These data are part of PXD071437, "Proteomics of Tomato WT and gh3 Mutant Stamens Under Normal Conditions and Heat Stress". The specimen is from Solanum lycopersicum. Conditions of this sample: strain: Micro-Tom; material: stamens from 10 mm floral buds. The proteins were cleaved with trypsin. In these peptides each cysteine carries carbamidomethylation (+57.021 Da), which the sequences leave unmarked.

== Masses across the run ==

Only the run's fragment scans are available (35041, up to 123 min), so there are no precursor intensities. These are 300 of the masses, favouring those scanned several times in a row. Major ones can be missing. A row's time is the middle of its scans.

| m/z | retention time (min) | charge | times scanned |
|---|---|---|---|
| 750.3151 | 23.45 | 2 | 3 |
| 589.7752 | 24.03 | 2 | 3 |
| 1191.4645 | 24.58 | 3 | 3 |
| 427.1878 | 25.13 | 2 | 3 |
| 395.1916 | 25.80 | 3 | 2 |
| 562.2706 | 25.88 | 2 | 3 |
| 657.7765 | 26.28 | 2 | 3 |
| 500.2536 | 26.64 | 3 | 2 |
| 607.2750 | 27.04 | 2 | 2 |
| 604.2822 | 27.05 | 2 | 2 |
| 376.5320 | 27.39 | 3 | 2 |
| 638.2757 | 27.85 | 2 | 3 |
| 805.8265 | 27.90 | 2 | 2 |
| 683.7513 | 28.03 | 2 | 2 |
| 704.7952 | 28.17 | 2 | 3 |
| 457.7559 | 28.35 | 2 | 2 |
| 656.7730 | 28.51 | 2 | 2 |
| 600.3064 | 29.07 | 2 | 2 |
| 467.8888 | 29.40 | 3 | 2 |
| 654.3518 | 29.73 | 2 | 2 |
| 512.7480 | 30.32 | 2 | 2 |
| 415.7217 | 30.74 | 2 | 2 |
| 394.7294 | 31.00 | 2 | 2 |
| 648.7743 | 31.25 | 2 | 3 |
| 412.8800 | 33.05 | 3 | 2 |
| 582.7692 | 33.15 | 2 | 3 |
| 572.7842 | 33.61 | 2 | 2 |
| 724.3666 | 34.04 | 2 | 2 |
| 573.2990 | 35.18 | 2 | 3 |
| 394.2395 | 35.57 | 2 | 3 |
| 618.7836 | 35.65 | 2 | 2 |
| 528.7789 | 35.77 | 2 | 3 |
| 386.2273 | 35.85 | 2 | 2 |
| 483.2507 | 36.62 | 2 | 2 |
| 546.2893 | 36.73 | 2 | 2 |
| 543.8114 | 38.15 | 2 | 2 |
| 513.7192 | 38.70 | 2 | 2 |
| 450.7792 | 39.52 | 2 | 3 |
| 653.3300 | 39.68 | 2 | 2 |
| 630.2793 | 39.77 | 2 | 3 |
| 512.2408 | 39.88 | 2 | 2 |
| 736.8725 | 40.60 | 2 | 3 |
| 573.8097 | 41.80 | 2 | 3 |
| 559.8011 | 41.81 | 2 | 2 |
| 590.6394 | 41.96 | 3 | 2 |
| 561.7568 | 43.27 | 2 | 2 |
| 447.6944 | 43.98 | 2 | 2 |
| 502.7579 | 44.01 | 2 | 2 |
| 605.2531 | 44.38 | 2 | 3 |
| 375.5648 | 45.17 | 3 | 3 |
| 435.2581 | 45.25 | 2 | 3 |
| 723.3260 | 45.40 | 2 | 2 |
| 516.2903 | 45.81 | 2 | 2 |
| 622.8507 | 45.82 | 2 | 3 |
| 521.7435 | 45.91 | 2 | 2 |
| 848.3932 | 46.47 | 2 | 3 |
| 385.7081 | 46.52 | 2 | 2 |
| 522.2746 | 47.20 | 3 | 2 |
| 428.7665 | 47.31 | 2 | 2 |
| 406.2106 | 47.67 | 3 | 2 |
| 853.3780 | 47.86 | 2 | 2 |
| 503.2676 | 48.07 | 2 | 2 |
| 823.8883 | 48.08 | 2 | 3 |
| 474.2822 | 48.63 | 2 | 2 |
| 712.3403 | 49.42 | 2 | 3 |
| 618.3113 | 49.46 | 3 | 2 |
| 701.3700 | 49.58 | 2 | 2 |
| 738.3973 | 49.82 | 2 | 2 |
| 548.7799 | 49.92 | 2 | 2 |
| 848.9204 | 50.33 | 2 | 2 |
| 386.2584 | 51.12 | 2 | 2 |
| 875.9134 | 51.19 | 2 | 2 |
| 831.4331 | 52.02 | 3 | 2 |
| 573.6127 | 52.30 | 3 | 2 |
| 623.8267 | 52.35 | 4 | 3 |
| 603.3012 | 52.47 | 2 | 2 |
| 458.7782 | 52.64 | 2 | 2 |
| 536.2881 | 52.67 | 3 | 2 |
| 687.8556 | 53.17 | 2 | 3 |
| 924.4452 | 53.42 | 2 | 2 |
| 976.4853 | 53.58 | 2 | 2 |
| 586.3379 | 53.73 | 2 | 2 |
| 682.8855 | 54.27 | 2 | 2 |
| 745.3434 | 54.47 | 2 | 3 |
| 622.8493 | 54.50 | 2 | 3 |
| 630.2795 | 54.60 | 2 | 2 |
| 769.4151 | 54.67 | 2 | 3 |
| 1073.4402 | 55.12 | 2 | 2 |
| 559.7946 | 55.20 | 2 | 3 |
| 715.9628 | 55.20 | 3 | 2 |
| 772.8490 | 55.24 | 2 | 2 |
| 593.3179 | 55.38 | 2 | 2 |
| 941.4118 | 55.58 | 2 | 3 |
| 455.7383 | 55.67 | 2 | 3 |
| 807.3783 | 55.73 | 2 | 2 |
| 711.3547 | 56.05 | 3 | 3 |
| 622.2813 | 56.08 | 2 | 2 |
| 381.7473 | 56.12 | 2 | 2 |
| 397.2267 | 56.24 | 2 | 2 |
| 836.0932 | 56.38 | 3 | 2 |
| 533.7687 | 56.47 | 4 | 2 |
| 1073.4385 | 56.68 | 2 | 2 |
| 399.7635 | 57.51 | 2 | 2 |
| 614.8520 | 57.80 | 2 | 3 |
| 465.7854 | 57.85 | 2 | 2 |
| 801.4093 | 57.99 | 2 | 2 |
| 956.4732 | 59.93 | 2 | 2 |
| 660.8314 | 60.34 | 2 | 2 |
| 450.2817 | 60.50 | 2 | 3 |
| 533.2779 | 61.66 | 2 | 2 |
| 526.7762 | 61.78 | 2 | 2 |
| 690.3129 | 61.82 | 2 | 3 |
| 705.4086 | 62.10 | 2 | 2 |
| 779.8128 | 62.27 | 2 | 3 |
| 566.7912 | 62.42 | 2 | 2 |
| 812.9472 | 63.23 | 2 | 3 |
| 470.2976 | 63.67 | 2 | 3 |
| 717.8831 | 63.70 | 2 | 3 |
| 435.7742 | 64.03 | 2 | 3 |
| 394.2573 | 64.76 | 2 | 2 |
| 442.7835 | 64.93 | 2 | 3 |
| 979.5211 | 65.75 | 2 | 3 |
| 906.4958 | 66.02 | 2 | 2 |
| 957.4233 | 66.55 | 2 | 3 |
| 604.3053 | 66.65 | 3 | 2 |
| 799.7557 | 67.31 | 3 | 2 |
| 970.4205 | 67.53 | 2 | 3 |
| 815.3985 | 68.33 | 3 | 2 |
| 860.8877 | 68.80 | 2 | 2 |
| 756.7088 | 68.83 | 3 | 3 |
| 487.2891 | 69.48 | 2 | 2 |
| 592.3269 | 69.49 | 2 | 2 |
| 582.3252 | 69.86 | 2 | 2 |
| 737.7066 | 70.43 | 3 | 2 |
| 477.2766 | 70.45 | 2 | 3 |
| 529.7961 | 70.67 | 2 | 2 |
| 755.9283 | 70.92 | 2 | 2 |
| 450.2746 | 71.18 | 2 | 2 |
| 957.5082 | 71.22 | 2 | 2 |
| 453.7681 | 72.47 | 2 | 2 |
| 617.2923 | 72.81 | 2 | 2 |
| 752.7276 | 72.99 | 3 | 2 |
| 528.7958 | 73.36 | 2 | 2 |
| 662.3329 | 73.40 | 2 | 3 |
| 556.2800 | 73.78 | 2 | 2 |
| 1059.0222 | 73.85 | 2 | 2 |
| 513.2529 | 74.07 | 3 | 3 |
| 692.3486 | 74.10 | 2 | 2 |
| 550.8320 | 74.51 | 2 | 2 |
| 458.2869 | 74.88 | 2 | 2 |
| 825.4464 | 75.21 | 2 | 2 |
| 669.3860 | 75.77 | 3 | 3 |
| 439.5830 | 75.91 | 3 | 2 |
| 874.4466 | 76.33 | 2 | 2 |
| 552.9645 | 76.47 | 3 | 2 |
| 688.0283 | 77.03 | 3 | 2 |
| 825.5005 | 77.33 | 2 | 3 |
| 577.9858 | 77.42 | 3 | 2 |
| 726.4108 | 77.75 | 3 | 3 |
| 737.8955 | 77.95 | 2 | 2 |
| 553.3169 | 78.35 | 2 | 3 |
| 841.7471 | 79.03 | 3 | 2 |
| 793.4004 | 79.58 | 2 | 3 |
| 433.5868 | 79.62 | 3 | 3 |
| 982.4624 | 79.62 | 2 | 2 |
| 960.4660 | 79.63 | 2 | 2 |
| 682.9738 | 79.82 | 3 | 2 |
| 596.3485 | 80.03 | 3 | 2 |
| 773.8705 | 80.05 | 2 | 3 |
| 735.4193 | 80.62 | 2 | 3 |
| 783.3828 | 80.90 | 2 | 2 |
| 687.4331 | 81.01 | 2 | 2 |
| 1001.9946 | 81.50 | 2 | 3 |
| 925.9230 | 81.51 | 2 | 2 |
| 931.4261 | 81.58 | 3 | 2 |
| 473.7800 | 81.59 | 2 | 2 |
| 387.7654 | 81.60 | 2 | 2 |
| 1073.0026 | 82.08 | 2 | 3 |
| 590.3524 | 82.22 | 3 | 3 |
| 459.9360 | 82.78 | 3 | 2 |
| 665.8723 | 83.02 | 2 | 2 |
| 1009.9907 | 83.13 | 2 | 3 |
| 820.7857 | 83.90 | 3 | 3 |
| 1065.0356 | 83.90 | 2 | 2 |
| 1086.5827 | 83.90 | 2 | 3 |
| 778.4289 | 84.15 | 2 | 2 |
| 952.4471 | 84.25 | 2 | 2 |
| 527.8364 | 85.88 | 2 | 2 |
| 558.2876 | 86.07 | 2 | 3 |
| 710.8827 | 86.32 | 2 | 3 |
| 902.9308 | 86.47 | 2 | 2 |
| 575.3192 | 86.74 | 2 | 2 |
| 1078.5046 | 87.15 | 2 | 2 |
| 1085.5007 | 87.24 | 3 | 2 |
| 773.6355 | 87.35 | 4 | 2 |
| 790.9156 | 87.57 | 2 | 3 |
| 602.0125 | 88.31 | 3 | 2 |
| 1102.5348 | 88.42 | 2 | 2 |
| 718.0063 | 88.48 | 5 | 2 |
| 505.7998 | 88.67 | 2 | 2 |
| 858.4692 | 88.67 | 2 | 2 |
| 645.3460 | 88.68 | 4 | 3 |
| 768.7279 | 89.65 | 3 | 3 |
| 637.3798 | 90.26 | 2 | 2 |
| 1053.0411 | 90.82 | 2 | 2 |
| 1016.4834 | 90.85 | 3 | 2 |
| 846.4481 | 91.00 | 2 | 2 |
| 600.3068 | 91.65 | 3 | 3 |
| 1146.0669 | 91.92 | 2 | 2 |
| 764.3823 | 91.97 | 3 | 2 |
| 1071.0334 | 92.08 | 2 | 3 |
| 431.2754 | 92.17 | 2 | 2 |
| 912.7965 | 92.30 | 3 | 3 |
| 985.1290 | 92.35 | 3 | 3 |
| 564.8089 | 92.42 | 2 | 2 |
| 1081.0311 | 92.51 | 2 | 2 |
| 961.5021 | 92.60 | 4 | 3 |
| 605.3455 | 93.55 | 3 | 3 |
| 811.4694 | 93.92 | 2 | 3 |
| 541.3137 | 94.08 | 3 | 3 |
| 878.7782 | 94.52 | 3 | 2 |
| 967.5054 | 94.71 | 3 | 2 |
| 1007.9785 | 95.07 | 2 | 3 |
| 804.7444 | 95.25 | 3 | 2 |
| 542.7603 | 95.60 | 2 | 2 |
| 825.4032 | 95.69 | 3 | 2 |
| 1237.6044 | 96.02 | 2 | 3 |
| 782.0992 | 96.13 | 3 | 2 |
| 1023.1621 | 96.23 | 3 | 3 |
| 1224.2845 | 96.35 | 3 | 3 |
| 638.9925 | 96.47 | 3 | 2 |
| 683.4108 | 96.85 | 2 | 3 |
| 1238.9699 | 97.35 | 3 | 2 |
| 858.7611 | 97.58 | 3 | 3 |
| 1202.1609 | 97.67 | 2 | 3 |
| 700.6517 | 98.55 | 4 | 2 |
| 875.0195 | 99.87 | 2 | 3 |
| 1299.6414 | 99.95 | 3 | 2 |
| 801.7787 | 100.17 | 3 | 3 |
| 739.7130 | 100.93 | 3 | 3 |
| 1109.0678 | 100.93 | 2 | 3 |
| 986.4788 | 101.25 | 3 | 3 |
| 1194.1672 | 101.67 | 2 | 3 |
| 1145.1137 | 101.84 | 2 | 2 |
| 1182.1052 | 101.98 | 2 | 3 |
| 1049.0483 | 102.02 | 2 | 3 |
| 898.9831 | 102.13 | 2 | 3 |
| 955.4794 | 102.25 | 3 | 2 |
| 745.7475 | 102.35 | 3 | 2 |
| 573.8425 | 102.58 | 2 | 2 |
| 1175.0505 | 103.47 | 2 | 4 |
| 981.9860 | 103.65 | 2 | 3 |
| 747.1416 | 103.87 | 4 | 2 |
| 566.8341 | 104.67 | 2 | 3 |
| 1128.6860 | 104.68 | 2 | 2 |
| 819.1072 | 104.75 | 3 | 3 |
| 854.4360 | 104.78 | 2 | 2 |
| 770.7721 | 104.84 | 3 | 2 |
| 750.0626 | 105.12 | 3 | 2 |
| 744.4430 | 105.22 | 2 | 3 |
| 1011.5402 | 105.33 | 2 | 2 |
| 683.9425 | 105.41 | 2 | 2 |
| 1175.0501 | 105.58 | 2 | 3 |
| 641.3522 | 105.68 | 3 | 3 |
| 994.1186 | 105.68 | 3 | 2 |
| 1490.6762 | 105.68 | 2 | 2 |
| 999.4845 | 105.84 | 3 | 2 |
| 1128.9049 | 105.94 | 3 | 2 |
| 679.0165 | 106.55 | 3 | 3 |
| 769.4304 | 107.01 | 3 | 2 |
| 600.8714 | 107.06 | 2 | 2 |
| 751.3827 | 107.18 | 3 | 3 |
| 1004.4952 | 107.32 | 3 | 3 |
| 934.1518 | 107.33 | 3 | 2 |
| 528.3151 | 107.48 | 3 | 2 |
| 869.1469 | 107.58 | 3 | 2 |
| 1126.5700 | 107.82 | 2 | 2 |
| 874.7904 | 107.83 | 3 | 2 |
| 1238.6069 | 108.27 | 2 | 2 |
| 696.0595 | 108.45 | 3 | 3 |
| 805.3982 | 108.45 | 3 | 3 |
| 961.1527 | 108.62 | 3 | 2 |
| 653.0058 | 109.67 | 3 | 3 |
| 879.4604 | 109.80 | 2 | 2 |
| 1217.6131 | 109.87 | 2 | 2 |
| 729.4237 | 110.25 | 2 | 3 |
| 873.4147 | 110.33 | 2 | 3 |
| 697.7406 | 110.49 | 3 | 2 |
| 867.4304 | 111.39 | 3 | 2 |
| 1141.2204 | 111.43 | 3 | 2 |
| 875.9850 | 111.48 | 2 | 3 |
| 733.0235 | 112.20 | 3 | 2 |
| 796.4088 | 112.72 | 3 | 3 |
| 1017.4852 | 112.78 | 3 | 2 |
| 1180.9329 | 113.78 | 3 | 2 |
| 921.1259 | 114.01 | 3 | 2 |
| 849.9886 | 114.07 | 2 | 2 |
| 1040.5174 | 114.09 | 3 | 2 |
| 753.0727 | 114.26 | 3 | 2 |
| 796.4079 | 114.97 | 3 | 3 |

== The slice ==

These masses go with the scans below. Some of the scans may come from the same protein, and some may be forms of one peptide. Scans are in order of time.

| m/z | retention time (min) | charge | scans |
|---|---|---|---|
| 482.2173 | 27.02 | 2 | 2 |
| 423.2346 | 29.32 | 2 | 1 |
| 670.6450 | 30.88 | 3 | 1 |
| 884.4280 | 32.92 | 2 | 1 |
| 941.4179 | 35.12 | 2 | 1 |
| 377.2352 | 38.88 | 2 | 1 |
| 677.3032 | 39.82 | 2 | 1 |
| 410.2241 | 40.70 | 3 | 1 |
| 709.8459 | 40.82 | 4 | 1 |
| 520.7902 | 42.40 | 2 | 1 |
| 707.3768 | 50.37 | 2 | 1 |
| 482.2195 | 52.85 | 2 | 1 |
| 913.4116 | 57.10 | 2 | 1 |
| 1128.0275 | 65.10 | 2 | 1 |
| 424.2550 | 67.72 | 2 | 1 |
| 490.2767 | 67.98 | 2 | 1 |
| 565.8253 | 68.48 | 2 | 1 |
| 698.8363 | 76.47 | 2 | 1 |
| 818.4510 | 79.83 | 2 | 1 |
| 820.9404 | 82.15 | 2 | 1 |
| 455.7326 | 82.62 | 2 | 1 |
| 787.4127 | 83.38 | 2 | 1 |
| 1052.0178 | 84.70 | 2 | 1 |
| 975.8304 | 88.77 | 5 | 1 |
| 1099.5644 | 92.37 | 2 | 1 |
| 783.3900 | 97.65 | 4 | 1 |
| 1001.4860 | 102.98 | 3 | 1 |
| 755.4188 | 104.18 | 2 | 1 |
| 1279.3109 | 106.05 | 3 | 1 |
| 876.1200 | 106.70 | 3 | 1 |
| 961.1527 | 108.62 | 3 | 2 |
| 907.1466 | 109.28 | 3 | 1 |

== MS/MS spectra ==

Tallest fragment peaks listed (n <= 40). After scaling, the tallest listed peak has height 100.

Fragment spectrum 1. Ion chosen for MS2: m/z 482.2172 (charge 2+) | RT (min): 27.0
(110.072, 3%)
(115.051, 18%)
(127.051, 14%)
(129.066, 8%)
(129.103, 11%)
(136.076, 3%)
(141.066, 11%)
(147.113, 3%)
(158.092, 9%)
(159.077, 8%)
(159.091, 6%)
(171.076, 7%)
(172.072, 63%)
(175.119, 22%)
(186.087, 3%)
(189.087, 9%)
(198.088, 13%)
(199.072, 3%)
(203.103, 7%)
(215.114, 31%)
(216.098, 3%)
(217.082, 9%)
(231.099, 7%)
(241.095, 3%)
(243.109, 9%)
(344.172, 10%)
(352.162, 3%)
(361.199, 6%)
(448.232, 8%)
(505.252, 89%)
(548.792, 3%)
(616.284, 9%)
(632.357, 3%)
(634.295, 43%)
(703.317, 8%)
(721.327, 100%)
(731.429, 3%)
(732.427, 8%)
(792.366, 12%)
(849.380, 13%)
Suggested sequence: NQSDWWK 90%
From: CS domain-containing protein (A0A3Q7I8N0)
Assignments:
- y1, 147.113
- y4, 634.295
- y5, 721.327
- y6, 849.380
- b2, 243.109
- y1-H2O, 129.103
- y4-H2O, 616.284
- y5-H2O, 703.317
- y5-H2O^2+, 352.162
- a2, 215.114
- imm(W), 159.091

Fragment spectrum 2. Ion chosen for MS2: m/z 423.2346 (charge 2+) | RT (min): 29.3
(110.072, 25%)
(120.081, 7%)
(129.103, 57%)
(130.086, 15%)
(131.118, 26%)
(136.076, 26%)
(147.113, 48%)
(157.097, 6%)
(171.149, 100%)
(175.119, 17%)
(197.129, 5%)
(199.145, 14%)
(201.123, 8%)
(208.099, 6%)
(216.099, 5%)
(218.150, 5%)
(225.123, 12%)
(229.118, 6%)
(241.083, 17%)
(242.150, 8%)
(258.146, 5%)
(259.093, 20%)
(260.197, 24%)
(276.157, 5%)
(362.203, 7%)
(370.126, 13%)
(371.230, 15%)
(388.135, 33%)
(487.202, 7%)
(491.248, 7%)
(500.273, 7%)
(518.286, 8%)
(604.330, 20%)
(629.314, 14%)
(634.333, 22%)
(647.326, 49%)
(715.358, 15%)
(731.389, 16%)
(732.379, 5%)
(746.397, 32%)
Suggested sequence: VVEEEIK 98%
From: CS domain-containing protein (A0A3Q7I8N0)
Assignments:
- y1, 147.113
- y2, 260.197
- y4, 518.286
- y5, 647.326
- y6, 746.397
- b2, 199.145
- y1-H2O, 129.103
- y1-NH3, 130.086
- y3-H2O, 371.230
- y4-H2O, 500.273
- y5-H2O, 629.314
- a2, 171.149
- int. VE-CO, 201.123
- int. VE, 229.118
- int. EE-H2O, 241.083
- int. EE, 259.093
- int. EEE-H2O, 370.126
- int. EEE, 388.135
- int. VEEE, 487.202

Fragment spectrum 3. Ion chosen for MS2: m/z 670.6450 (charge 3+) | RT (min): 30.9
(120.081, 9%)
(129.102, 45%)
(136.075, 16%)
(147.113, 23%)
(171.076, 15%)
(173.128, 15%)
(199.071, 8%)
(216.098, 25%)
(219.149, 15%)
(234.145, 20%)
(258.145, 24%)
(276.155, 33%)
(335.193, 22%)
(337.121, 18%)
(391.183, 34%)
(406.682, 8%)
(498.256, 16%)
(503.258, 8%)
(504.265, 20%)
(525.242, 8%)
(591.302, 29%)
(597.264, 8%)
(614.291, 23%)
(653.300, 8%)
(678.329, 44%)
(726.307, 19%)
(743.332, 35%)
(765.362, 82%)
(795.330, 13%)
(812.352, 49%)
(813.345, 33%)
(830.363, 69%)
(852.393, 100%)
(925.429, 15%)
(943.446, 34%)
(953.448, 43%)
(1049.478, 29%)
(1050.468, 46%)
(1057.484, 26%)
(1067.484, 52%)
Suggested sequence: KNENQESINTSSSSLDEK 99%
From: CS domain-containing protein (A0A3Q7I8N0)
Assignments:
- y1, 147.113
- y2, 276.155
- y3, 391.183
- y4, 504.265
- y5, 591.302
- y6, 678.329
- y7, 765.362
- y8, 852.393
- y9, 953.448
- y10, 1067.484
- b5, 614.291
- b6, 743.332
- b7, 830.363
- b8, 943.446
- b9, 1057.484
- y1-H2O, 129.102
- y2-H2O, 258.145
- y10-H2O, 1049.478
- y10-H2O^2+, 525.242
- b5-NH3, 597.264
- b6-NH3, 726.307
- b7-H2O, 812.352
- b7-H2O^2+, 406.682
- b8-H2O, 925.429
- int. NT, 216.098

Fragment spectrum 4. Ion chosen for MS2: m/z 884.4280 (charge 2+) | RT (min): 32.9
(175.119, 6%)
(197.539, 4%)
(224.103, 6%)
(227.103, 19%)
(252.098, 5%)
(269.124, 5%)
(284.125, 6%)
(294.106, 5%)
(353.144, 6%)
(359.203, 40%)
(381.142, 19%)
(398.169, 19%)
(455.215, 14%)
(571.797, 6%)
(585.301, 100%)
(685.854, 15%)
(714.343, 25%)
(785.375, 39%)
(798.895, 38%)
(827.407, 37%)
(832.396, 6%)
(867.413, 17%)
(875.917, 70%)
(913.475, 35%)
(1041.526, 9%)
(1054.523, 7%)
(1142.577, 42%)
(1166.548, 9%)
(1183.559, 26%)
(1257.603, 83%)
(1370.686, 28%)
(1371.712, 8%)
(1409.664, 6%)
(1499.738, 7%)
Suggested sequence: NGPEIDTQKAEPEPSR 99%
From: CS domain-containing protein (A0A3Q7I8N0)
Assignments:
- y1, 175.119
- y3, 359.203
- y5, 585.301
- y6, 714.343
- y7, 785.375
- y8, 913.475
- y9, 1041.526
- y10, 1142.577
- y10^2+, 571.797
- y11, 1257.603
- y12, 1370.686
- y12^2+, 685.854
- y13, 1499.738
- y14^2+, 798.895
- y15^2+, 827.407
- b3, 269.124
- b4, 398.169
- b10, 1054.523
- b11, 1183.559
- b13, 1409.664
- b3-NH3, 252.098
- b4-NH3, 381.142
- b11-NH3, 1166.548
- precursor-NH3^2+, 875.917
- int. PE, 227.103
- int. GPE, 284.125
- int. PEID, 455.215

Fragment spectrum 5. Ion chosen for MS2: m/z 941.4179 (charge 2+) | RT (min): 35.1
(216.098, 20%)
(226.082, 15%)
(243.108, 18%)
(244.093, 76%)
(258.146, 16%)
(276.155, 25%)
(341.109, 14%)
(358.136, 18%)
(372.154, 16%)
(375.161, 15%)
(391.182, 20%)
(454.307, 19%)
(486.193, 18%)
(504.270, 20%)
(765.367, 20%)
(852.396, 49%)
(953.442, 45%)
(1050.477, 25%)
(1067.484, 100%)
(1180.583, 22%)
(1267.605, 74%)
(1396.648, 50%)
Against scan 3, this peptide measures about 128.09 Da lighter. The peaks in common include that scan's y2, y3, y4, y7, y8, y9 and y10. Moved by the same mass: scan 3's b5 to 486.193 (b4 here).
Suggested sequence: NENQESINTSSSSLDEK 99%
From: CS domain-containing protein (A0A3Q7I8N0)
Assignments:
- y2, 276.155
- y3, 391.182
- y4, 504.270
- y7, 765.367
- y8, 852.396
- y9, 953.442
- y10, 1067.484
- y11, 1180.583
- y12, 1267.605
- y13, 1396.648
- b2, 244.093
- b3, 358.136
- b4, 486.193
- y2-H2O, 258.146
- y10-NH3, 1050.477
- b2-H2O, 226.082
- b3-NH3, 341.109
- a2, 216.098
- int. NQ, 243.108
- int. ENQ, 372.154

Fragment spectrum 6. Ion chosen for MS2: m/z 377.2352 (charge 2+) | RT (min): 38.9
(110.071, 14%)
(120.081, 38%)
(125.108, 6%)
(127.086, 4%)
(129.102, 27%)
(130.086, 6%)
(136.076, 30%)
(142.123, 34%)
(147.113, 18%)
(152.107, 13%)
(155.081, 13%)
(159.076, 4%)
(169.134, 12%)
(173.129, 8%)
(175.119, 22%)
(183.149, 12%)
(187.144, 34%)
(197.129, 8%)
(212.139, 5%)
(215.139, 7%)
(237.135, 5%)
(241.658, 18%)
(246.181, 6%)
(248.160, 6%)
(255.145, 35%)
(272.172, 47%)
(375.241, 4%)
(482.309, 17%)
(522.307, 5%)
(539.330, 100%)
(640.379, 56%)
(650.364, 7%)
Suggested sequence: LTGPIPR 90%
From: non-specific serine/threonine protein kinase (A0A3Q7H012)
Assignments:
- y1, 175.119
- y2, 272.172
- y4, 482.309
- y4^2+, 241.658
- y5, 539.330
- y6, 640.379
- b2, 215.139
- y2-NH3, 255.145
- y5-NH3, 522.307
- b2-H2O, 197.129
- a2, 187.144
- int. GP-CO, 127.086
- int. GP, 155.081
- int. TG, 159.076

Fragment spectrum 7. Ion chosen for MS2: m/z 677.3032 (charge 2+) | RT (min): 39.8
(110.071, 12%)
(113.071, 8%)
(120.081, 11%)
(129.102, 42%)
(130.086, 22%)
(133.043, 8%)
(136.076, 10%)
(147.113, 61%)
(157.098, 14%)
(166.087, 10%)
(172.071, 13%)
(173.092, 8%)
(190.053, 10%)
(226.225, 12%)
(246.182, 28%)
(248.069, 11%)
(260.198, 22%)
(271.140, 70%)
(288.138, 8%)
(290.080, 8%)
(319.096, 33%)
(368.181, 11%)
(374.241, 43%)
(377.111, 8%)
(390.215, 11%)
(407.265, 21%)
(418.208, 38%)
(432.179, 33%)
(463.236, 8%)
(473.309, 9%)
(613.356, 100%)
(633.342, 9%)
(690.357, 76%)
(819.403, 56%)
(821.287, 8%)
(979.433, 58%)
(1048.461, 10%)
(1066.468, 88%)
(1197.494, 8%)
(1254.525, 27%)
Suggested sequence: VGMSCEGCVGAVK 99%
From: Copper chaperone (LeCCH, Q84KJ2)
Assignments:
- y1, 147.113
- y2, 246.182
- y4, 374.241
- y5, 473.309
- y6, 633.342
- y7, 690.357
- y8, 819.403
- y9, 979.433
- y10, 1066.468
- y12, 1254.525
- b2, 157.098
- b3, 288.138
- y1-NH3, 130.086
- y10-H2O, 1048.461
- a2, 129.102
- int. SC, 248.069
- int. CE, 290.080
- int. SCE, 377.111
- imm(C(cam)), 133.043

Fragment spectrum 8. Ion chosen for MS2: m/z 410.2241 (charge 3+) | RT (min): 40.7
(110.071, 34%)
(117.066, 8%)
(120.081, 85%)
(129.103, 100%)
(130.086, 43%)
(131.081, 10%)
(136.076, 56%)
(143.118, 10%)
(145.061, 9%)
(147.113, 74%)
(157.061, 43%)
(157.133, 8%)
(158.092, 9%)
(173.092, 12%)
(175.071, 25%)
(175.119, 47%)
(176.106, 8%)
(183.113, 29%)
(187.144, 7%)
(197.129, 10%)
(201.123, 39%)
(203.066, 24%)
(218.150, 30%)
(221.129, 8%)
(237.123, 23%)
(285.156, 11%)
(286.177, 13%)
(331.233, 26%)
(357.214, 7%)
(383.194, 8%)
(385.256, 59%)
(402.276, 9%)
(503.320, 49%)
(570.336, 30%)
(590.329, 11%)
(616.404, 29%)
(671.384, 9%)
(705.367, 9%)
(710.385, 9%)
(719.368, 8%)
Suggested sequence: not identified

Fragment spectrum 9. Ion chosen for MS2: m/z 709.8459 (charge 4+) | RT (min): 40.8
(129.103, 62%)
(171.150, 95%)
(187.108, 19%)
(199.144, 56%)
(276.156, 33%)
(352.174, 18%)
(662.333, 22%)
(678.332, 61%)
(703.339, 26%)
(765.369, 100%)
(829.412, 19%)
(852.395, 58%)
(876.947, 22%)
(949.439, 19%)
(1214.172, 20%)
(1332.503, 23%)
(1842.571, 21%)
Compared with scan 3, the neutral mass is about 826.44 Da heavier. Shared peaks include scan 3's y2, y6, y7 and y8.
Suggested sequence: VVEEEIKKNENQESINTSSSSLDEK 60%
From: CS domain-containing protein (A0A3Q7I8N0), if the peptide is right
Assignments:
- y2, 276.156
- y6, 678.332
- y7, 765.369
- y8, 852.395
- b2, 199.144
- b17^3+, 662.333
- y1-H2O, 129.103
- a2, 171.150

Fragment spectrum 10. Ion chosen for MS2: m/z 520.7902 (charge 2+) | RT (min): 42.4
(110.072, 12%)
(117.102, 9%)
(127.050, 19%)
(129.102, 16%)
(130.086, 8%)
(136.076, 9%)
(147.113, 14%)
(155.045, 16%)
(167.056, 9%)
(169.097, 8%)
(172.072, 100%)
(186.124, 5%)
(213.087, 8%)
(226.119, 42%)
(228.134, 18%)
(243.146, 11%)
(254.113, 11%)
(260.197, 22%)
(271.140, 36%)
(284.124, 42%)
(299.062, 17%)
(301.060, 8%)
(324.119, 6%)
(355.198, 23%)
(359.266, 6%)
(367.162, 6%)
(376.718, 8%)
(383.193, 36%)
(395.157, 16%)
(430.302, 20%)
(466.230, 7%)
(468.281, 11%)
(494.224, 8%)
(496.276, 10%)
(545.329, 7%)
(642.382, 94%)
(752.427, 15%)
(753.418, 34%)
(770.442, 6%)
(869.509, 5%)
Suggested sequence: GNVQPDAVLK 99%
From: Copper chaperone (LeCCH, Q84KJ2)
Assignments:
- y1, 147.113
- y2, 260.197
- y3, 359.266
- y4, 430.302
- y5, 545.329
- y6, 642.382
- y7, 770.442
- y8, 869.509
- b2, 172.072
- b3, 271.140
- y1-H2O, 129.102
- y1-NH3, 130.086
- y7-H2O, 752.427
- y7-NH3, 753.418
- y7-H2O^2+, 376.718
- b2-NH3, 155.045
- b3-NH3, 254.113
- a3, 243.146
- int. PD, 213.087
- int. QP, 226.119
- int. VQ, 228.134
- int. PDA, 284.124
- int. PDAV, 383.193
- int. PDAVL, 496.276

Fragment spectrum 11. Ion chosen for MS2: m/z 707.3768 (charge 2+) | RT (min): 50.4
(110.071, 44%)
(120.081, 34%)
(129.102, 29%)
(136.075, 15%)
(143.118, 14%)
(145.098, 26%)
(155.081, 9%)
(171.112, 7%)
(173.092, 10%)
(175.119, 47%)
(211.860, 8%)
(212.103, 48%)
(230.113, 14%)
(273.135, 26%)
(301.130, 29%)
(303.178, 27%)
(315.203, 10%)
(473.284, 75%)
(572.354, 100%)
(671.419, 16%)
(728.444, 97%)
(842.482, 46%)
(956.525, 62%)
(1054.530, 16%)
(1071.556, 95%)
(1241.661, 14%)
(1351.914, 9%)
Suggested sequence: ATGLDNNGVVGLQR 99%
From: t-SNARE coiled-coil homology domain-containing protein (LOC101262735, A0A3Q7HFM7)
Assignments:
- y1, 175.119
- y2, 303.178
- y4, 473.284
- y5, 572.354
- y6, 671.419
- y7, 728.444
- y8, 842.482
- y9, 956.525
- y10, 1071.556
- y12, 1241.661
- b2, 173.092
- b3, 230.113
- y10-NH3, 1054.530
- b2-H2O, 155.081
- b3-H2O, 212.103
- a2, 145.098
- int. GL-CO, 143.118
- int. GL, 171.112

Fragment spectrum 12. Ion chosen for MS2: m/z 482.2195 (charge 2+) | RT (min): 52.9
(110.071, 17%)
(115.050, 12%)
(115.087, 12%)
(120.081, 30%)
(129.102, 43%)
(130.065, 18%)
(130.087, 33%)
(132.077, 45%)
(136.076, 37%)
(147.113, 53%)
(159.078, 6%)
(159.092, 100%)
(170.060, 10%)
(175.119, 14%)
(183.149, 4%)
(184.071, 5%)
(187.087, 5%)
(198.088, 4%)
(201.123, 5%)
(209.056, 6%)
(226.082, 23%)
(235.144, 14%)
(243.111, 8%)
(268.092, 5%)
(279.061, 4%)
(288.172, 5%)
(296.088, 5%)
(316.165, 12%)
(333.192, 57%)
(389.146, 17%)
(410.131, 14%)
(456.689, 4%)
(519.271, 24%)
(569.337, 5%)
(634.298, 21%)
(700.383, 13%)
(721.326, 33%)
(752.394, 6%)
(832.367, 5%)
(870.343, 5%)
Same precursor as scan 1, but 26 min later. The peaks in common include scan 1's b2, y1, y4 and y5.
Suggested sequence: NQSDWWK 99%
From: CS domain-containing protein (A0A3Q7I8N0)
Assignments:
- y1, 147.113
- y2, 333.192
- y3, 519.271
- y4, 634.298
- y5, 721.326
- b2, 243.111
- y1-H2O, 129.102
- y1-NH3, 130.087
- y2-NH3, 316.165
- y6-NH3, 832.367
- b2-NH3, 226.082
- int. SDW, 389.146
- imm(W), 159.092

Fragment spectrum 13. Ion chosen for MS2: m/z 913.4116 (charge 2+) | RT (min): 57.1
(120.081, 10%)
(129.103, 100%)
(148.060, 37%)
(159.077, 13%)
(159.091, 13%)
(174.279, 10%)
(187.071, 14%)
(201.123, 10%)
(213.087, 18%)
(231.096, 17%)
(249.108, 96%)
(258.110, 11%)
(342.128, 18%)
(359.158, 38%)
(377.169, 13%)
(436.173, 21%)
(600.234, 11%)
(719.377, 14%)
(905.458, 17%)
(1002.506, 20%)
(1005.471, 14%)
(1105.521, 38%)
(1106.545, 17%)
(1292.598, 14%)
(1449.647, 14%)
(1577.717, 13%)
Suggested sequence: TGKPTSFWEAGESAQTE 90%
From: Copper chaperone (LeCCH, Q84KJ2)
Assignments:
- y1, 148.060
- y2, 249.108
- y3, 377.169
- b2, 159.077
- b7, 719.377
- b8, 905.458
- b10, 1105.521
- b14, 1449.647
- b15, 1577.717
- y2-H2O, 231.096
- y3-H2O, 359.158
- int. GE, 187.071
- int. EAG, 258.110
- imm(F), 120.081
- imm(W), 159.091

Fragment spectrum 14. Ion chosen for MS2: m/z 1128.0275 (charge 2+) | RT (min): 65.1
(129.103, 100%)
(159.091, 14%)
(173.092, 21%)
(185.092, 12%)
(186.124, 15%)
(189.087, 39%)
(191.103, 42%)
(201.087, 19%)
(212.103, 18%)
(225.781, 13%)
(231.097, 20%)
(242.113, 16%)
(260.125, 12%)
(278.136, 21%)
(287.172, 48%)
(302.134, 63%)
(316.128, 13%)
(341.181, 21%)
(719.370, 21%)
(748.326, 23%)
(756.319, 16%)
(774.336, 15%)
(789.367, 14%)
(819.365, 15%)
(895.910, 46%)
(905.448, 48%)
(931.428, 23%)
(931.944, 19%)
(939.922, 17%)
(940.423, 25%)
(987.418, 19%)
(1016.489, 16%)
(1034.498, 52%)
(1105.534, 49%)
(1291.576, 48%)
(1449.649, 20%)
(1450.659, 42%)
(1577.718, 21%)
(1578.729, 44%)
Compared with scan 13, this peptide measures about 429.23 Da heavier. Recurring here: that scan's b7, b8, b10, b14 and b15.
Suggested sequence: TGKPTSFWEAGESAQTEAVSTA 99%
From: Copper chaperone (LeCCH, Q84KJ2)
Assignments:
- y2, 191.103
- y3, 278.136
- b3, 287.172
- b7, 719.370
- b8, 905.448
- b9, 1034.498
- b10, 1105.534
- b12, 1291.576
- b14, 1449.649
- b15, 1577.718
- b15^2+, 789.367
- b18^2+, 939.922
- y2-H2O, 173.092
- y3-H2O, 260.125
- b9-H2O, 1016.489
- b17-NH3^2+, 895.910
- b18-NH3^2+, 931.428
- int. GK, 186.124
- int. TS, 189.087
- int. EA, 201.087
- int. TE, 231.097
- int. TEA, 302.134
- int. WE, 316.128
- int. PTSFWE, 748.326
- imm(W), 159.091
- b18^2+ M+1, 940.423

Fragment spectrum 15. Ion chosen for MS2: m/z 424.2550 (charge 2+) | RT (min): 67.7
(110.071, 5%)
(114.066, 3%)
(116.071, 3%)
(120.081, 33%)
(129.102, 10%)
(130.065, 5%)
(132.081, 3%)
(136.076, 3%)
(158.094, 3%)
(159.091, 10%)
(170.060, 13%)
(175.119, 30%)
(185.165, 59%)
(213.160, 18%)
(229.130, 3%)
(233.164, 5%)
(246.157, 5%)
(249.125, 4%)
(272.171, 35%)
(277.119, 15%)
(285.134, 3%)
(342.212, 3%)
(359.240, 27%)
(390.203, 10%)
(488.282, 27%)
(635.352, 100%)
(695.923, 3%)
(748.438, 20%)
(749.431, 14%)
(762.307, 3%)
Suggested sequence: VLFELAR 99%
From: AAA+ ATPase domain-containing protein (LOC101249324, A0A3Q7F2D8)
Assignments:
- y1, 175.119
- y2, 246.157
- y3, 359.240
- y4, 488.282
- y5, 635.352
- y6, 748.438
- b2, 213.160
- y1-NH3, 158.094
- y2-NH3, 229.130
- a2, 185.165
- int. FE-CO, 249.125
- int. FE, 277.119
- int. LFE, 390.203
- imm(F), 120.081

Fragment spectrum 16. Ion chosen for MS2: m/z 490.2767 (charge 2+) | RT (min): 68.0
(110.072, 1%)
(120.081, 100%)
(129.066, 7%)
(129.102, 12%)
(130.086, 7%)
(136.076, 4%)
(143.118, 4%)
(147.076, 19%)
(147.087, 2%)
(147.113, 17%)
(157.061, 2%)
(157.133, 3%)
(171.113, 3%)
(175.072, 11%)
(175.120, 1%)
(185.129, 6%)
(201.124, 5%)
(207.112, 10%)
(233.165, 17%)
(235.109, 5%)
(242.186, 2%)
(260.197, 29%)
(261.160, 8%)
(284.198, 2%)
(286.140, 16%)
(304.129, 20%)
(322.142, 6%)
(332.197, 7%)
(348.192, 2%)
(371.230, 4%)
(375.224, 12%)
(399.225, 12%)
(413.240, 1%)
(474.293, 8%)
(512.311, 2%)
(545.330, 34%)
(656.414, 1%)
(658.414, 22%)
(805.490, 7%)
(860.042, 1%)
Suggested sequence: SSFLAVDIK 99%
From: CS domain-containing protein (A0A3Q7I8N0)
Assignments:
- y1, 147.113
- y2, 260.197
- y3, 375.224
- y4, 474.293
- y5, 545.330
- y6, 658.414
- y7, 805.490
- b2, 175.072
- b3, 322.142
- y1-H2O, 129.102
- y1-NH3, 130.086
- y2-H2O, 242.186
- b2-H2O, 157.061
- b3-H2O, 304.129
- a2, 147.076
- int. AV-CO, 143.118
- int. LA-CO, 157.133
- int. AV, 171.113
- int. LA, 185.129
- int. SF-CO, 207.112
- int. FL-CO, 233.165
- int. SF, 235.109
- int. FL, 261.160
- int. LAV, 284.198
- int. AVD, 286.140
- int. FLA, 332.197
- int. SFL, 348.192
- int. LAVD, 399.225
- imm(F), 120.081

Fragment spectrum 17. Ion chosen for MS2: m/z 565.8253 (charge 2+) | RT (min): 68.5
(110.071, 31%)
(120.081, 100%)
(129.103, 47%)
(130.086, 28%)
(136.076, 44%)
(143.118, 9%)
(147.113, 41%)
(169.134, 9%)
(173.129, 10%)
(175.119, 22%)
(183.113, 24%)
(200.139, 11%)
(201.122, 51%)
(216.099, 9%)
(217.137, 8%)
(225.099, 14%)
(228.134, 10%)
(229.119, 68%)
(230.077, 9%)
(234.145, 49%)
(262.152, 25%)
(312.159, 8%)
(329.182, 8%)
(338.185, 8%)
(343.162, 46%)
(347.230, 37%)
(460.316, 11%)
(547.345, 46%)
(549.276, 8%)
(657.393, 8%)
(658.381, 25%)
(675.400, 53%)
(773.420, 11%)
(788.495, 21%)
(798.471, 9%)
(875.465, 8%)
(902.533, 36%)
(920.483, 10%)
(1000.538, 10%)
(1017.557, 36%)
Suggested sequence: LDNLQSILSK 99%
From: t-SNARE coiled-coil homology domain-containing protein (LOC101262735, A0A3Q7HFM7)
Assignments:
- y1, 147.113
- y2, 234.145
- y3, 347.230
- y4, 460.316
- y5, 547.345
- y6, 675.400
- y7, 788.495
- y8, 902.533
- y9, 1017.557
- b2, 229.119
- b3, 343.162
- y1-H2O, 129.103
- y1-NH3, 130.086
- y6-H2O, 657.393
- y6-NH3, 658.381
- y9-NH3, 1000.538
- a2, 201.122
- int. NL-CO, 200.139
- int. QS, 216.099
- int. NL, 228.134
- int. DN, 230.077
- int. LQS, 329.182

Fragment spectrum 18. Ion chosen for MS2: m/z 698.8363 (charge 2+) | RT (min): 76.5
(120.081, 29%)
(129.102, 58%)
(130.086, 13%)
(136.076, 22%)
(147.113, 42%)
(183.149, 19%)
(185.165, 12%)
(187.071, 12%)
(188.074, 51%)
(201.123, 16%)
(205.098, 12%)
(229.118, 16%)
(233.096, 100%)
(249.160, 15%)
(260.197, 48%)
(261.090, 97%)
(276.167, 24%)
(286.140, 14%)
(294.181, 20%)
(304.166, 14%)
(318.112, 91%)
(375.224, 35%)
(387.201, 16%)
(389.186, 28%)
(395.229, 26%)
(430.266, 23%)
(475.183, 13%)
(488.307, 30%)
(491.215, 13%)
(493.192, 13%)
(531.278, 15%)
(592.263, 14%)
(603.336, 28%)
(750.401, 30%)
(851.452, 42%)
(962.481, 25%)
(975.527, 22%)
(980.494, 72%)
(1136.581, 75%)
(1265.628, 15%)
Suggested sequence: MEGVETFDIDLK 99%
From: Copper chaperone (LeCCH, Q84KJ2)
Assignments:
- y1, 147.113
- y2, 260.197
- y3, 375.224
- y4, 488.307
- y5, 603.336
- y6, 750.401
- y7, 851.452
- y8, 980.494
- y10, 1136.581
- y11, 1265.628
- b2, 261.090
- b3, 318.112
- y1-H2O, 129.102
- y1-NH3, 130.086
- y8-H2O, 962.481
- y9-H2O^2+, 531.278
- a2, 233.096
- int. EG, 187.071
- int. VE-CO, 201.123
- int. VE, 229.118
- int. EGV, 286.140
- int. FDID, 491.215
- int. ETFD, 493.192
- imm(F), 120.081

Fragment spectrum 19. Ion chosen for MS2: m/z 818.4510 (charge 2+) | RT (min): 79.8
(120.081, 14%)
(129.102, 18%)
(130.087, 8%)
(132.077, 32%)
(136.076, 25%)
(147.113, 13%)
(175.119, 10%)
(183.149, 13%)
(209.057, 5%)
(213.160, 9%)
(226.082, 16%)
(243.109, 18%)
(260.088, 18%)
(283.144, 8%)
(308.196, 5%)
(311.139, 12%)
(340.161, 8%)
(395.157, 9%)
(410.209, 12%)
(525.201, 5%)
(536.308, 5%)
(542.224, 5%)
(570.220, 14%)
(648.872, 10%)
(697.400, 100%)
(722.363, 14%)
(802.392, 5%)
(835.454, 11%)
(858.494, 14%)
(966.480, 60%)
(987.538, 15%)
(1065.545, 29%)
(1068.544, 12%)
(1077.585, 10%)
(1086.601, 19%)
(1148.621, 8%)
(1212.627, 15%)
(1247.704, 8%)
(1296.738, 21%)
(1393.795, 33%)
Suggested sequence: NQPPIVEGELLEAVK 90%
From: CS domain-containing protein (A0A3Q7I8N0)
Assignments:
- y1, 147.113
- y8, 858.494
- y9, 987.538
- y10, 1086.601
- y12, 1296.738
- y12^2+, 648.872
- y13, 1393.795
- y13^2+, 697.400
- b2, 243.109
- b3, 340.161
- y1-H2O, 129.102
- y1-NH3, 130.087
- b2-NH3, 226.082
- int. IV, 213.160
- int. PPI, 308.196
- int. PPIVE, 536.308

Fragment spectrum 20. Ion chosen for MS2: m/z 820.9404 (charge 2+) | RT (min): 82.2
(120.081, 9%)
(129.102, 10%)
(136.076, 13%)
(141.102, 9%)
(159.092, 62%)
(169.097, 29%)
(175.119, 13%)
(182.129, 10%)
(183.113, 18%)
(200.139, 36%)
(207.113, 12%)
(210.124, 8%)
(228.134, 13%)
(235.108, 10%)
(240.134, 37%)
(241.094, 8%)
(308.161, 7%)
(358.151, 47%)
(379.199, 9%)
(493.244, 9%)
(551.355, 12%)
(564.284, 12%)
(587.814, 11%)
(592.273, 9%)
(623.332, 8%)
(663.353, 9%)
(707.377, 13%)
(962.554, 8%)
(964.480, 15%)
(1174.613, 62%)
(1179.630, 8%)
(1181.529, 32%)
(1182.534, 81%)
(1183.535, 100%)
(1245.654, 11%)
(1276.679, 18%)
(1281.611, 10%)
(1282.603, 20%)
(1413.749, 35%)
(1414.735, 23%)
Suggested sequence: QVPAAPLSDVVAGMTGK 90%
From: Uncharacterized protein (A0A3Q7ELU6)
Assignments:
- y5, 493.244
- y6, 564.284
- y7, 663.353
- y10, 964.480
- y12, 1174.613
- y12^2+, 587.814
- y13, 1245.654
- y13^2+, 623.332
- y15, 1413.749
- y15^2+, 707.377
- b2, 228.134
- y1-H2O, 129.102
- b2-H2O, 210.124
- b3-NH3, 308.161
- b4-NH3, 379.199
- a2, 200.139
- int. PAA, 240.134

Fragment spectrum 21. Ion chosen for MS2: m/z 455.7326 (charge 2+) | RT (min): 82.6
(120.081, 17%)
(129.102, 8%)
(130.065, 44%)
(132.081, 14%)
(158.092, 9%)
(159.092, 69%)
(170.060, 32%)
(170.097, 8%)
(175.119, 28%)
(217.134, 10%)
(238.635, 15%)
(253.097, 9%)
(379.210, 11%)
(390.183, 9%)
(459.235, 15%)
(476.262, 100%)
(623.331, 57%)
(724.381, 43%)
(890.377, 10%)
Suggested sequence: WTFPFGR 99%
From: AAA+ ATPase domain-containing protein (LOC101249324, A0A3Q7F2D8)
Assignments:
- y1, 175.119
- y3, 379.210
- y4, 476.262
- y4^2+, 238.635
- y5, 623.331
- y6, 724.381
- y1-NH3, 158.092
- y4-NH3, 459.235
- imm(F), 120.081
- imm(W), 159.092

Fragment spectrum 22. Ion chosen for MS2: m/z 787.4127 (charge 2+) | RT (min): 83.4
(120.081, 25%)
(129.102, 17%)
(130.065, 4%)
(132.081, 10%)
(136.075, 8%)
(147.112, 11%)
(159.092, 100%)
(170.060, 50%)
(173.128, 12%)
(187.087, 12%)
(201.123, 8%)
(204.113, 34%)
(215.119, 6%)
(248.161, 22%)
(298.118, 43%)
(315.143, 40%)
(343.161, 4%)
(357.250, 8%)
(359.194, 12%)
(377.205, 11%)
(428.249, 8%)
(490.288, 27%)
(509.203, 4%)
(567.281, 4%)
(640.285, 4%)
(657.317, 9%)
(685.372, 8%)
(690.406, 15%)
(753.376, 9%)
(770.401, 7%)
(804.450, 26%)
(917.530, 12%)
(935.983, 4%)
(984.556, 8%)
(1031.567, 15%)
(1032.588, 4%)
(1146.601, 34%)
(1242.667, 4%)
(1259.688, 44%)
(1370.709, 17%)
Suggested sequence: WQIDNINSIIETK 99%
From: AB hydrolase-1 domain-containing protein (LOC101260990, A0A3Q7EZP5)
Assignments:
- y1, 147.112
- y2, 248.161
- y3, 377.205
- y4, 490.288
- y6, 690.406
- y7, 804.450
- y8, 917.530
- y9, 1031.567
- y10, 1146.601
- y11, 1259.688
- b2, 315.143
- y1-H2O, 129.102
- y3-H2O, 359.194
- y11-NH3, 1242.667
- y12-NH3, 1370.709
- y12-H2O^2+, 685.372
- b2-NH3, 298.118
- int. SI-CO, 173.128
- int. SI, 201.123
- int. IDN, 343.161
- int. INSI, 428.249
- imm(W), 159.092

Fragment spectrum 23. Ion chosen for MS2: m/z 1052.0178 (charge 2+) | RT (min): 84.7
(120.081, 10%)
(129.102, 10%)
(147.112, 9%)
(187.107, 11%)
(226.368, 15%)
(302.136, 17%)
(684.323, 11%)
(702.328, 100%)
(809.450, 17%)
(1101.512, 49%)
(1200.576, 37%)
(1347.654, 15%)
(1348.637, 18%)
Suggested sequence: SVDVGANLFVGNLDPDVDEK 90%
From: Splicing factor 3B subunit 4 (LOC101244943, A0A3Q7GJ22)
Assignments:
- y1, 147.112
- y6, 702.328
- y10, 1101.512
- y11, 1200.576
- y12, 1347.654
- b2, 187.107
- b3, 302.136
- y1-H2O, 129.102
- y6-H2O, 684.323
- imm(F), 120.081

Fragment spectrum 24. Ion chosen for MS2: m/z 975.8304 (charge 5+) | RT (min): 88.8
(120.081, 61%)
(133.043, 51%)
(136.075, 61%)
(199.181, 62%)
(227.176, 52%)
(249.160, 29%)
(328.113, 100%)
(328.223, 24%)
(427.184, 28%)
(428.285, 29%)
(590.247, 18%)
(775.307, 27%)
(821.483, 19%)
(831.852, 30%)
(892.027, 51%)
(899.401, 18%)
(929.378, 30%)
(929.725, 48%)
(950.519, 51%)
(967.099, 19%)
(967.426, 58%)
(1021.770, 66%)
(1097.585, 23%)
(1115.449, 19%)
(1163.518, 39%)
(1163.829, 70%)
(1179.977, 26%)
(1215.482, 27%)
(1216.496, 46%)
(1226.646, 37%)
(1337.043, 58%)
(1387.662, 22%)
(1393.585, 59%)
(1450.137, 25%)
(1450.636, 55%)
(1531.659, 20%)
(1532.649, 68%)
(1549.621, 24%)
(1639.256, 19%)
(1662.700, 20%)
Suggested sequence: no reliable match

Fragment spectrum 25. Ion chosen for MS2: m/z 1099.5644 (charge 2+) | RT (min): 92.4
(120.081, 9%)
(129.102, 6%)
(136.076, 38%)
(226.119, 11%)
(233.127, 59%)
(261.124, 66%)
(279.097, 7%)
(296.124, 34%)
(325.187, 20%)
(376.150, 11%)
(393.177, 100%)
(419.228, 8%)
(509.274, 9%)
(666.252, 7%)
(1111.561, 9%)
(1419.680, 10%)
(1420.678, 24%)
Suggested sequence: unidentified

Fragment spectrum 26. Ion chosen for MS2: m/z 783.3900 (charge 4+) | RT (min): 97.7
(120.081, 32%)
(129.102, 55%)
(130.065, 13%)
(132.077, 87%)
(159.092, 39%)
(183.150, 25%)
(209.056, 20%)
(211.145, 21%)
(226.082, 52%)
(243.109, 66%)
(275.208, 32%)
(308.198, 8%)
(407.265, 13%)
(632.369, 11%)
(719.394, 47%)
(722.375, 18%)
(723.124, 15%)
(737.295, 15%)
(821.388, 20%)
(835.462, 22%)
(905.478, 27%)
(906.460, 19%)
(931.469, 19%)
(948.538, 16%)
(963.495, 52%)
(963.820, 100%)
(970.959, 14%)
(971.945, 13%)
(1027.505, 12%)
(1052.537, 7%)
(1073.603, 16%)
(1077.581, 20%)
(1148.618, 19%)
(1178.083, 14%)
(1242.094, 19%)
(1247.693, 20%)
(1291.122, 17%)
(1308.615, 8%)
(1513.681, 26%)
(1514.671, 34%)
Suggested sequence: NQPPIVEGELLEAVKGDECFWSLEDKK 90%
From: CS domain-containing protein (A0A3Q7I8N0)
Assignments:
- y2, 275.208
- y5, 632.369
- y6, 719.394
- y7, 905.478
- y8, 1052.537
- y12, 1513.681
- y13^2+, 821.388
- y16^2+, 970.959
- y17^2+, 1027.505
- y22^2+, 1291.122
- y25^3+, 963.495
- b2, 243.109
- y1-H2O, 129.102
- b2-NH3, 226.082
- int. PI-CO, 183.150
- int. PI, 211.145
- int. PPI, 308.198
- int. PPIV, 407.265
- imm(F), 120.081
- imm(W), 159.092
- y12 M+1, 1514.671

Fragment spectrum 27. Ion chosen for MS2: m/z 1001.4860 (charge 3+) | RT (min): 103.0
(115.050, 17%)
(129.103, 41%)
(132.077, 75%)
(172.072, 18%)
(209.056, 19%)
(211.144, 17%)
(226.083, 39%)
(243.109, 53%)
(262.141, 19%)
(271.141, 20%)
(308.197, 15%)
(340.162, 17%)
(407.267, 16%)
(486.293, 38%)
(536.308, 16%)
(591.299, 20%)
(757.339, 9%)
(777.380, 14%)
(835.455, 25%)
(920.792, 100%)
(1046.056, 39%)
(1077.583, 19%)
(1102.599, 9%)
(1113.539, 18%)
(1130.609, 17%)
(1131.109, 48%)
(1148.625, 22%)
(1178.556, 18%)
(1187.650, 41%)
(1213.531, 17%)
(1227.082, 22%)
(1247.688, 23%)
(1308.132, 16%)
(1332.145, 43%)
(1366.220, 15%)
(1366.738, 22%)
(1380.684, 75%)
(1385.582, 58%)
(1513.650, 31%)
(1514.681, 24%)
Against scan 26, this peptide measures about 128.09 Da lighter. The peaks in common include scan 26's b2. Shifted by that mass, divided by the ion's charge: scan 26's y6 to 591.299 (y5 here), y7 to 777.380 (y6 here), y12 to 1385.582 (y11 here), y13^2+ to 757.339 (y12^2+ here), y22^2+ to 1227.082 (y21^2+ here).
Suggested sequence: NQPPIVEGELLEAVKGDECFWSLEDK 90%
From: CS domain-containing protein (A0A3Q7I8N0)
Assignments:
- y2, 262.141
- y5, 591.299
- y6, 777.380
- y9, 1213.531
- y11, 1385.582
- y12, 1513.650
- y12^2+, 757.339
- y21^2+, 1227.082
- y23^2+, 1332.145
- y24^2+, 1380.684
- y24^3+, 920.792
- b2, 243.109
- b3, 340.162
- b20^2+, 1113.539
- y1-H2O, 129.103
- b2-NH3, 226.083
- int. PPI, 308.197
- int. PPIV, 407.267
- int. PPIVE, 536.308

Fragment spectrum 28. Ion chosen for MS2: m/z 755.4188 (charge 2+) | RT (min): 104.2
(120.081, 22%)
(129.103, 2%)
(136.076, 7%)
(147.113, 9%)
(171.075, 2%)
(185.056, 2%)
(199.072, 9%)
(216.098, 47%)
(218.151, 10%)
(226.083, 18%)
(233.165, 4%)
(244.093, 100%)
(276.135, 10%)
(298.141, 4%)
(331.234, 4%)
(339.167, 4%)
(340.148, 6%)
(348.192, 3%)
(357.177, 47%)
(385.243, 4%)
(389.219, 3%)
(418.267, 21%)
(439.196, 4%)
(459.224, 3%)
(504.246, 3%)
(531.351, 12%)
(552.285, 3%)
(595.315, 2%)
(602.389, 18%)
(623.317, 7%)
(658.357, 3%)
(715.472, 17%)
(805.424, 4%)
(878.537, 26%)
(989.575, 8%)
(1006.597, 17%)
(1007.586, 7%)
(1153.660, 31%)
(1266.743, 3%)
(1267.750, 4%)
Suggested sequence: [+42.0106]-NSLSIDIQSLLHK 30%
From: Uncharacterized protein (A0A3Q7GT74), if the peptide is right
Assignments:
- y1, 147.113
- y10, 1153.660
- y11, 1266.743
- b2, 244.093
- b3, 357.177
- y1-H2O, 129.103
- b2-H2O, 226.083
- b3-H2O, 339.167
- b3-NH3, 340.148
- a2, 216.098
- y11 M+1, 1267.750

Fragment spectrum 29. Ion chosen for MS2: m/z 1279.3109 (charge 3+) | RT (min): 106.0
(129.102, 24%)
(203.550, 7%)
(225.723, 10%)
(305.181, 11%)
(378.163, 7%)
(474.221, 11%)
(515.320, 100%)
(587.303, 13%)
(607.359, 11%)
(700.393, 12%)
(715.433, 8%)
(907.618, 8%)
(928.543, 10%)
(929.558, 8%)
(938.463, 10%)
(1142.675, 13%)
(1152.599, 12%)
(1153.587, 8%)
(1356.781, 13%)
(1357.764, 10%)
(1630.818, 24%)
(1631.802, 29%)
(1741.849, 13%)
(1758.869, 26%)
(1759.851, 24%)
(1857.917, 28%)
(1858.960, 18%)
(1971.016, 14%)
Suggested sequence: LKPNQFN[+0.9840]GLDMENYTWGQTLQDVTINVTVPLGTK 40% / LKPN[+0.9840]QFNGLDMENYTWGQTLQDVTINVTVPLGTK 5% / LKPNQFNGLDMEN[+0.9840]YTWGQTLQDVTINVTVPLGTK 5%
From: CS domain-containing protein (A0A3Q7I8N0), if the peptide is right
Assignments for the first candidate:
- y3, 305.181
- y5, 515.320
- y7, 715.433
- y9, 928.543
- y11, 1142.675
- y13, 1356.781
- y1-H2O, 129.102

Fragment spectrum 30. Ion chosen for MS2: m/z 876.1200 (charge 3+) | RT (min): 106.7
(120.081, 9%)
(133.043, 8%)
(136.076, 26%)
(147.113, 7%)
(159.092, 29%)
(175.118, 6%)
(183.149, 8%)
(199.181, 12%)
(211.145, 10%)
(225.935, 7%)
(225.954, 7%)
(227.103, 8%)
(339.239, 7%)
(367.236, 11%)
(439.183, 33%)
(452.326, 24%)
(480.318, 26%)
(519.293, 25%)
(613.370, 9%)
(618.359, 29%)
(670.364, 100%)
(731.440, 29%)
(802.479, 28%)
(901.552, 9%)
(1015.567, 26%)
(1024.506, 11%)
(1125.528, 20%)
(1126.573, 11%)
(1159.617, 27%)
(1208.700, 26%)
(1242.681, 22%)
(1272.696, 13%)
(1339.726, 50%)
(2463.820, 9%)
Suggested sequence: FLAYNLYQLCPPEDVALVSSLGR isolated at M+1 90%
From: AB hydrolase-1 domain-containing protein (LOC101260990, A0A3Q7EZP5)
Assignments:
- y1, 175.118
- y5, 519.293
- y6, 618.359
- y7, 731.440
- y8, 802.479
- y9, 901.552
- y12, 1242.681
- y13, 1339.726
- y13^2+, 670.364
- b9, 1126.573
- int. PE, 227.103
- int. PPED, 439.183
- imm(F), 120.081
- imm(C(cam)), 133.043
- imm(Y), 136.076

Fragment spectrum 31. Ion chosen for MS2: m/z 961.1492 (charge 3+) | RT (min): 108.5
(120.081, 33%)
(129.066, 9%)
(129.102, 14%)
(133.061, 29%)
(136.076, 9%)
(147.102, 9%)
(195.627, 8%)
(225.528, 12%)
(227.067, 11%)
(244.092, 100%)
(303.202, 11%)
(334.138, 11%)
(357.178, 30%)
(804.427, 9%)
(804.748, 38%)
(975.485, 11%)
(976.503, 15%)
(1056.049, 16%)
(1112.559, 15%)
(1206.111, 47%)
Suggested sequence: not identified

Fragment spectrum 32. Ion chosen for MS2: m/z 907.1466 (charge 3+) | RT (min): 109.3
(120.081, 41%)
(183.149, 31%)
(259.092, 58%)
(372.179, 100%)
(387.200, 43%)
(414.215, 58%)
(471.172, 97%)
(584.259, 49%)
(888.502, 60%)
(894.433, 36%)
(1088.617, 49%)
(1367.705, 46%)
Suggested sequence: EELVPEDELPNVGPITVTDIEVALK 60%
From: AAA+ ATPase domain-containing protein (LOC101249324, A0A3Q7F2D8), if the peptide is right
Assignments:
- y8, 888.502
- y10, 1088.617
- b2, 259.092
- b3, 372.179
- int. PEDE, 471.172
- int. PEDEL, 584.259

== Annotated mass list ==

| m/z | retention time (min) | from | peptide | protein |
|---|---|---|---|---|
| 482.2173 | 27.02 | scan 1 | NQSDWWK | CS domain-containing protein (A0A3Q7I8N0) |
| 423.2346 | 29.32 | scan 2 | VVEEEIK | CS domain-containing protein (A0A3Q7I8N0) |
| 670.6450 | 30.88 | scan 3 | KNENQESINTSSSSLDEK | CS domain-containing protein (A0A3Q7I8N0) |
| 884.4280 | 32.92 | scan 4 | NGPEIDTQKAEPEPSR | CS domain-containing protein (A0A3Q7I8N0) |
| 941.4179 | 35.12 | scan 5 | NENQESINTSSSSLDEK | CS domain-containing protein (A0A3Q7I8N0) |
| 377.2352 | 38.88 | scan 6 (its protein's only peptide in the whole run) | LTGPIPR | non-specific serine/threonine protein kinase (A0A3Q7H012) (rests on one peptide) |
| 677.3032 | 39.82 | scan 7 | VGMSCEGCVGAVK | LeCCH |
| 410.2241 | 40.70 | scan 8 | unknown | - |
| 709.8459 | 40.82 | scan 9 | VVEEEIKKNENQESINTSSSSLDEK (uncertain) | CS domain-containing protein (A0A3Q7I8N0), if the peptide is right |
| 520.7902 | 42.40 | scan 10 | GNVQPDAVLK | LeCCH |
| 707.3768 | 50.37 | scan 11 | ATGLDNNGVVGLQR | t-SNARE coiled-coil homology domain-containing protein (A0A3Q7HFM7) |
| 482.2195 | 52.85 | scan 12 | NQSDWWK | CS domain-containing protein (A0A3Q7I8N0) |
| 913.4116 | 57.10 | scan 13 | TGKPTSFWEAGESAQTE | LeCCH |
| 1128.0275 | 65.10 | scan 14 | TGKPTSFWEAGESAQTEAVSTA | LeCCH |
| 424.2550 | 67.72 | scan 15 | VLFELAR | AAA+ ATPase domain-containing protein (A0A3Q7F2D8) |
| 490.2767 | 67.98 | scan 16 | SSFLAVDIK | CS domain-containing protein (A0A3Q7I8N0) |
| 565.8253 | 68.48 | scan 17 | LDNLQSILSK | t-SNARE coiled-coil homology domain-containing protein (A0A3Q7HFM7) |
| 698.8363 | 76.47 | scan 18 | MEGVETFDIDLK | LeCCH |
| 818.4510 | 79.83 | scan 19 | NQPPIVEGELLEAVK | CS domain-containing protein (A0A3Q7I8N0) |
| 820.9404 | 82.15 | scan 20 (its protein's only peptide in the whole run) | QVPAAPLSDVVAGMTGK | Uncharacterized protein (A0A3Q7ELU6) (rests on one peptide) |
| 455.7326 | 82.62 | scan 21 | WTFPFGR | AAA+ ATPase domain-containing protein (A0A3Q7F2D8) |
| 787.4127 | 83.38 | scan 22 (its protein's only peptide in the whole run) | WQIDNINSIIETK | AB hydrolase-1 domain-containing protein (A0A3Q7EZP5) (rests on one peptide) |
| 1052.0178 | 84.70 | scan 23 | SVDVGANLFVGNLDPDVDEK | Splicing factor 3B subunit 4 (A0A3Q7GJ22) |
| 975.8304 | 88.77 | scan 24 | unknown | - |
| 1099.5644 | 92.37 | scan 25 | unknown | - |
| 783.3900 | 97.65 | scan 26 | NQPPIVEGELLEAVKGDECFWSLEDKK | CS domain-containing protein (A0A3Q7I8N0) |
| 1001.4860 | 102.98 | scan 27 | NQPPIVEGELLEAVKGDECFWSLEDK | CS domain-containing protein (A0A3Q7I8N0) |
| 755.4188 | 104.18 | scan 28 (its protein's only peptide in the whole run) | [+42.0106]-NSLSIDIQSLLHK (only a guess) | Uncharacterized protein (A0A3Q7GT74), if the peptide is right (rests on one peptide) |
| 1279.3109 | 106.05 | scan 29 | LKPNQFN[+0.9840]GLDMENYTWGQTLQDVTINVTVPLGTK (only a guess) | CS domain-containing protein (A0A3Q7I8N0), if the peptide is right |
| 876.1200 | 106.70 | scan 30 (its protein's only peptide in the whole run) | FLAYNLYQLCPPEDVALVSSLGR isolated at M+1 | AB hydrolase-1 domain-containing protein (A0A3Q7EZP5) (rests on one peptide) |
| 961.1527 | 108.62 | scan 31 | unknown | - |
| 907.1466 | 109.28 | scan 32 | EELVPEDELPNVGPITVTDIEVALK (uncertain) | AAA+ ATPase domain-containing protein (A0A3Q7F2D8), if the peptide is right |

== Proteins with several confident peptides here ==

- Scans 1, 2, 3, 4, 5, 12, 16, 19, 26 and 27: 9 peptides of CS domain-containing protein (A0A3Q7I8N0). These scans cover residues 19-43, 84-92, 102-128, 138-144 and 149-164 of its 205 residues. Scans 9 and 29 may belong here too.
- Scans 7, 10, 13, 14 and 18: 5 peptides of Copper chaperone (LeCCH, Q84KJ2). These scans cover residues 9-21, 27-38, 46-55 and 60-81 of its 81 residues.
- Scans 11 and 17: 2 peptides of t-SNARE coiled-coil homology domain-containing protein (LOC101262735, A0A3Q7HFM7). These scans cover residues 57-66 and 124-137 of its 233 residues.
- Scans 15 and 21: 2 peptides of AAA+ ATPase domain-containing protein (LOC101249324, A0A3Q7F2D8). These scans cover residues 10-16 and 189-195 of its 386 residues. Scan 32 may belong here too.
- Scans 22 and 30: 2 peptides of AB hydrolase-1 domain-containing protein (LOC101260990, A0A3Q7EZP5). These scans cover residues 159-181 and 224-236 of its 265 residues.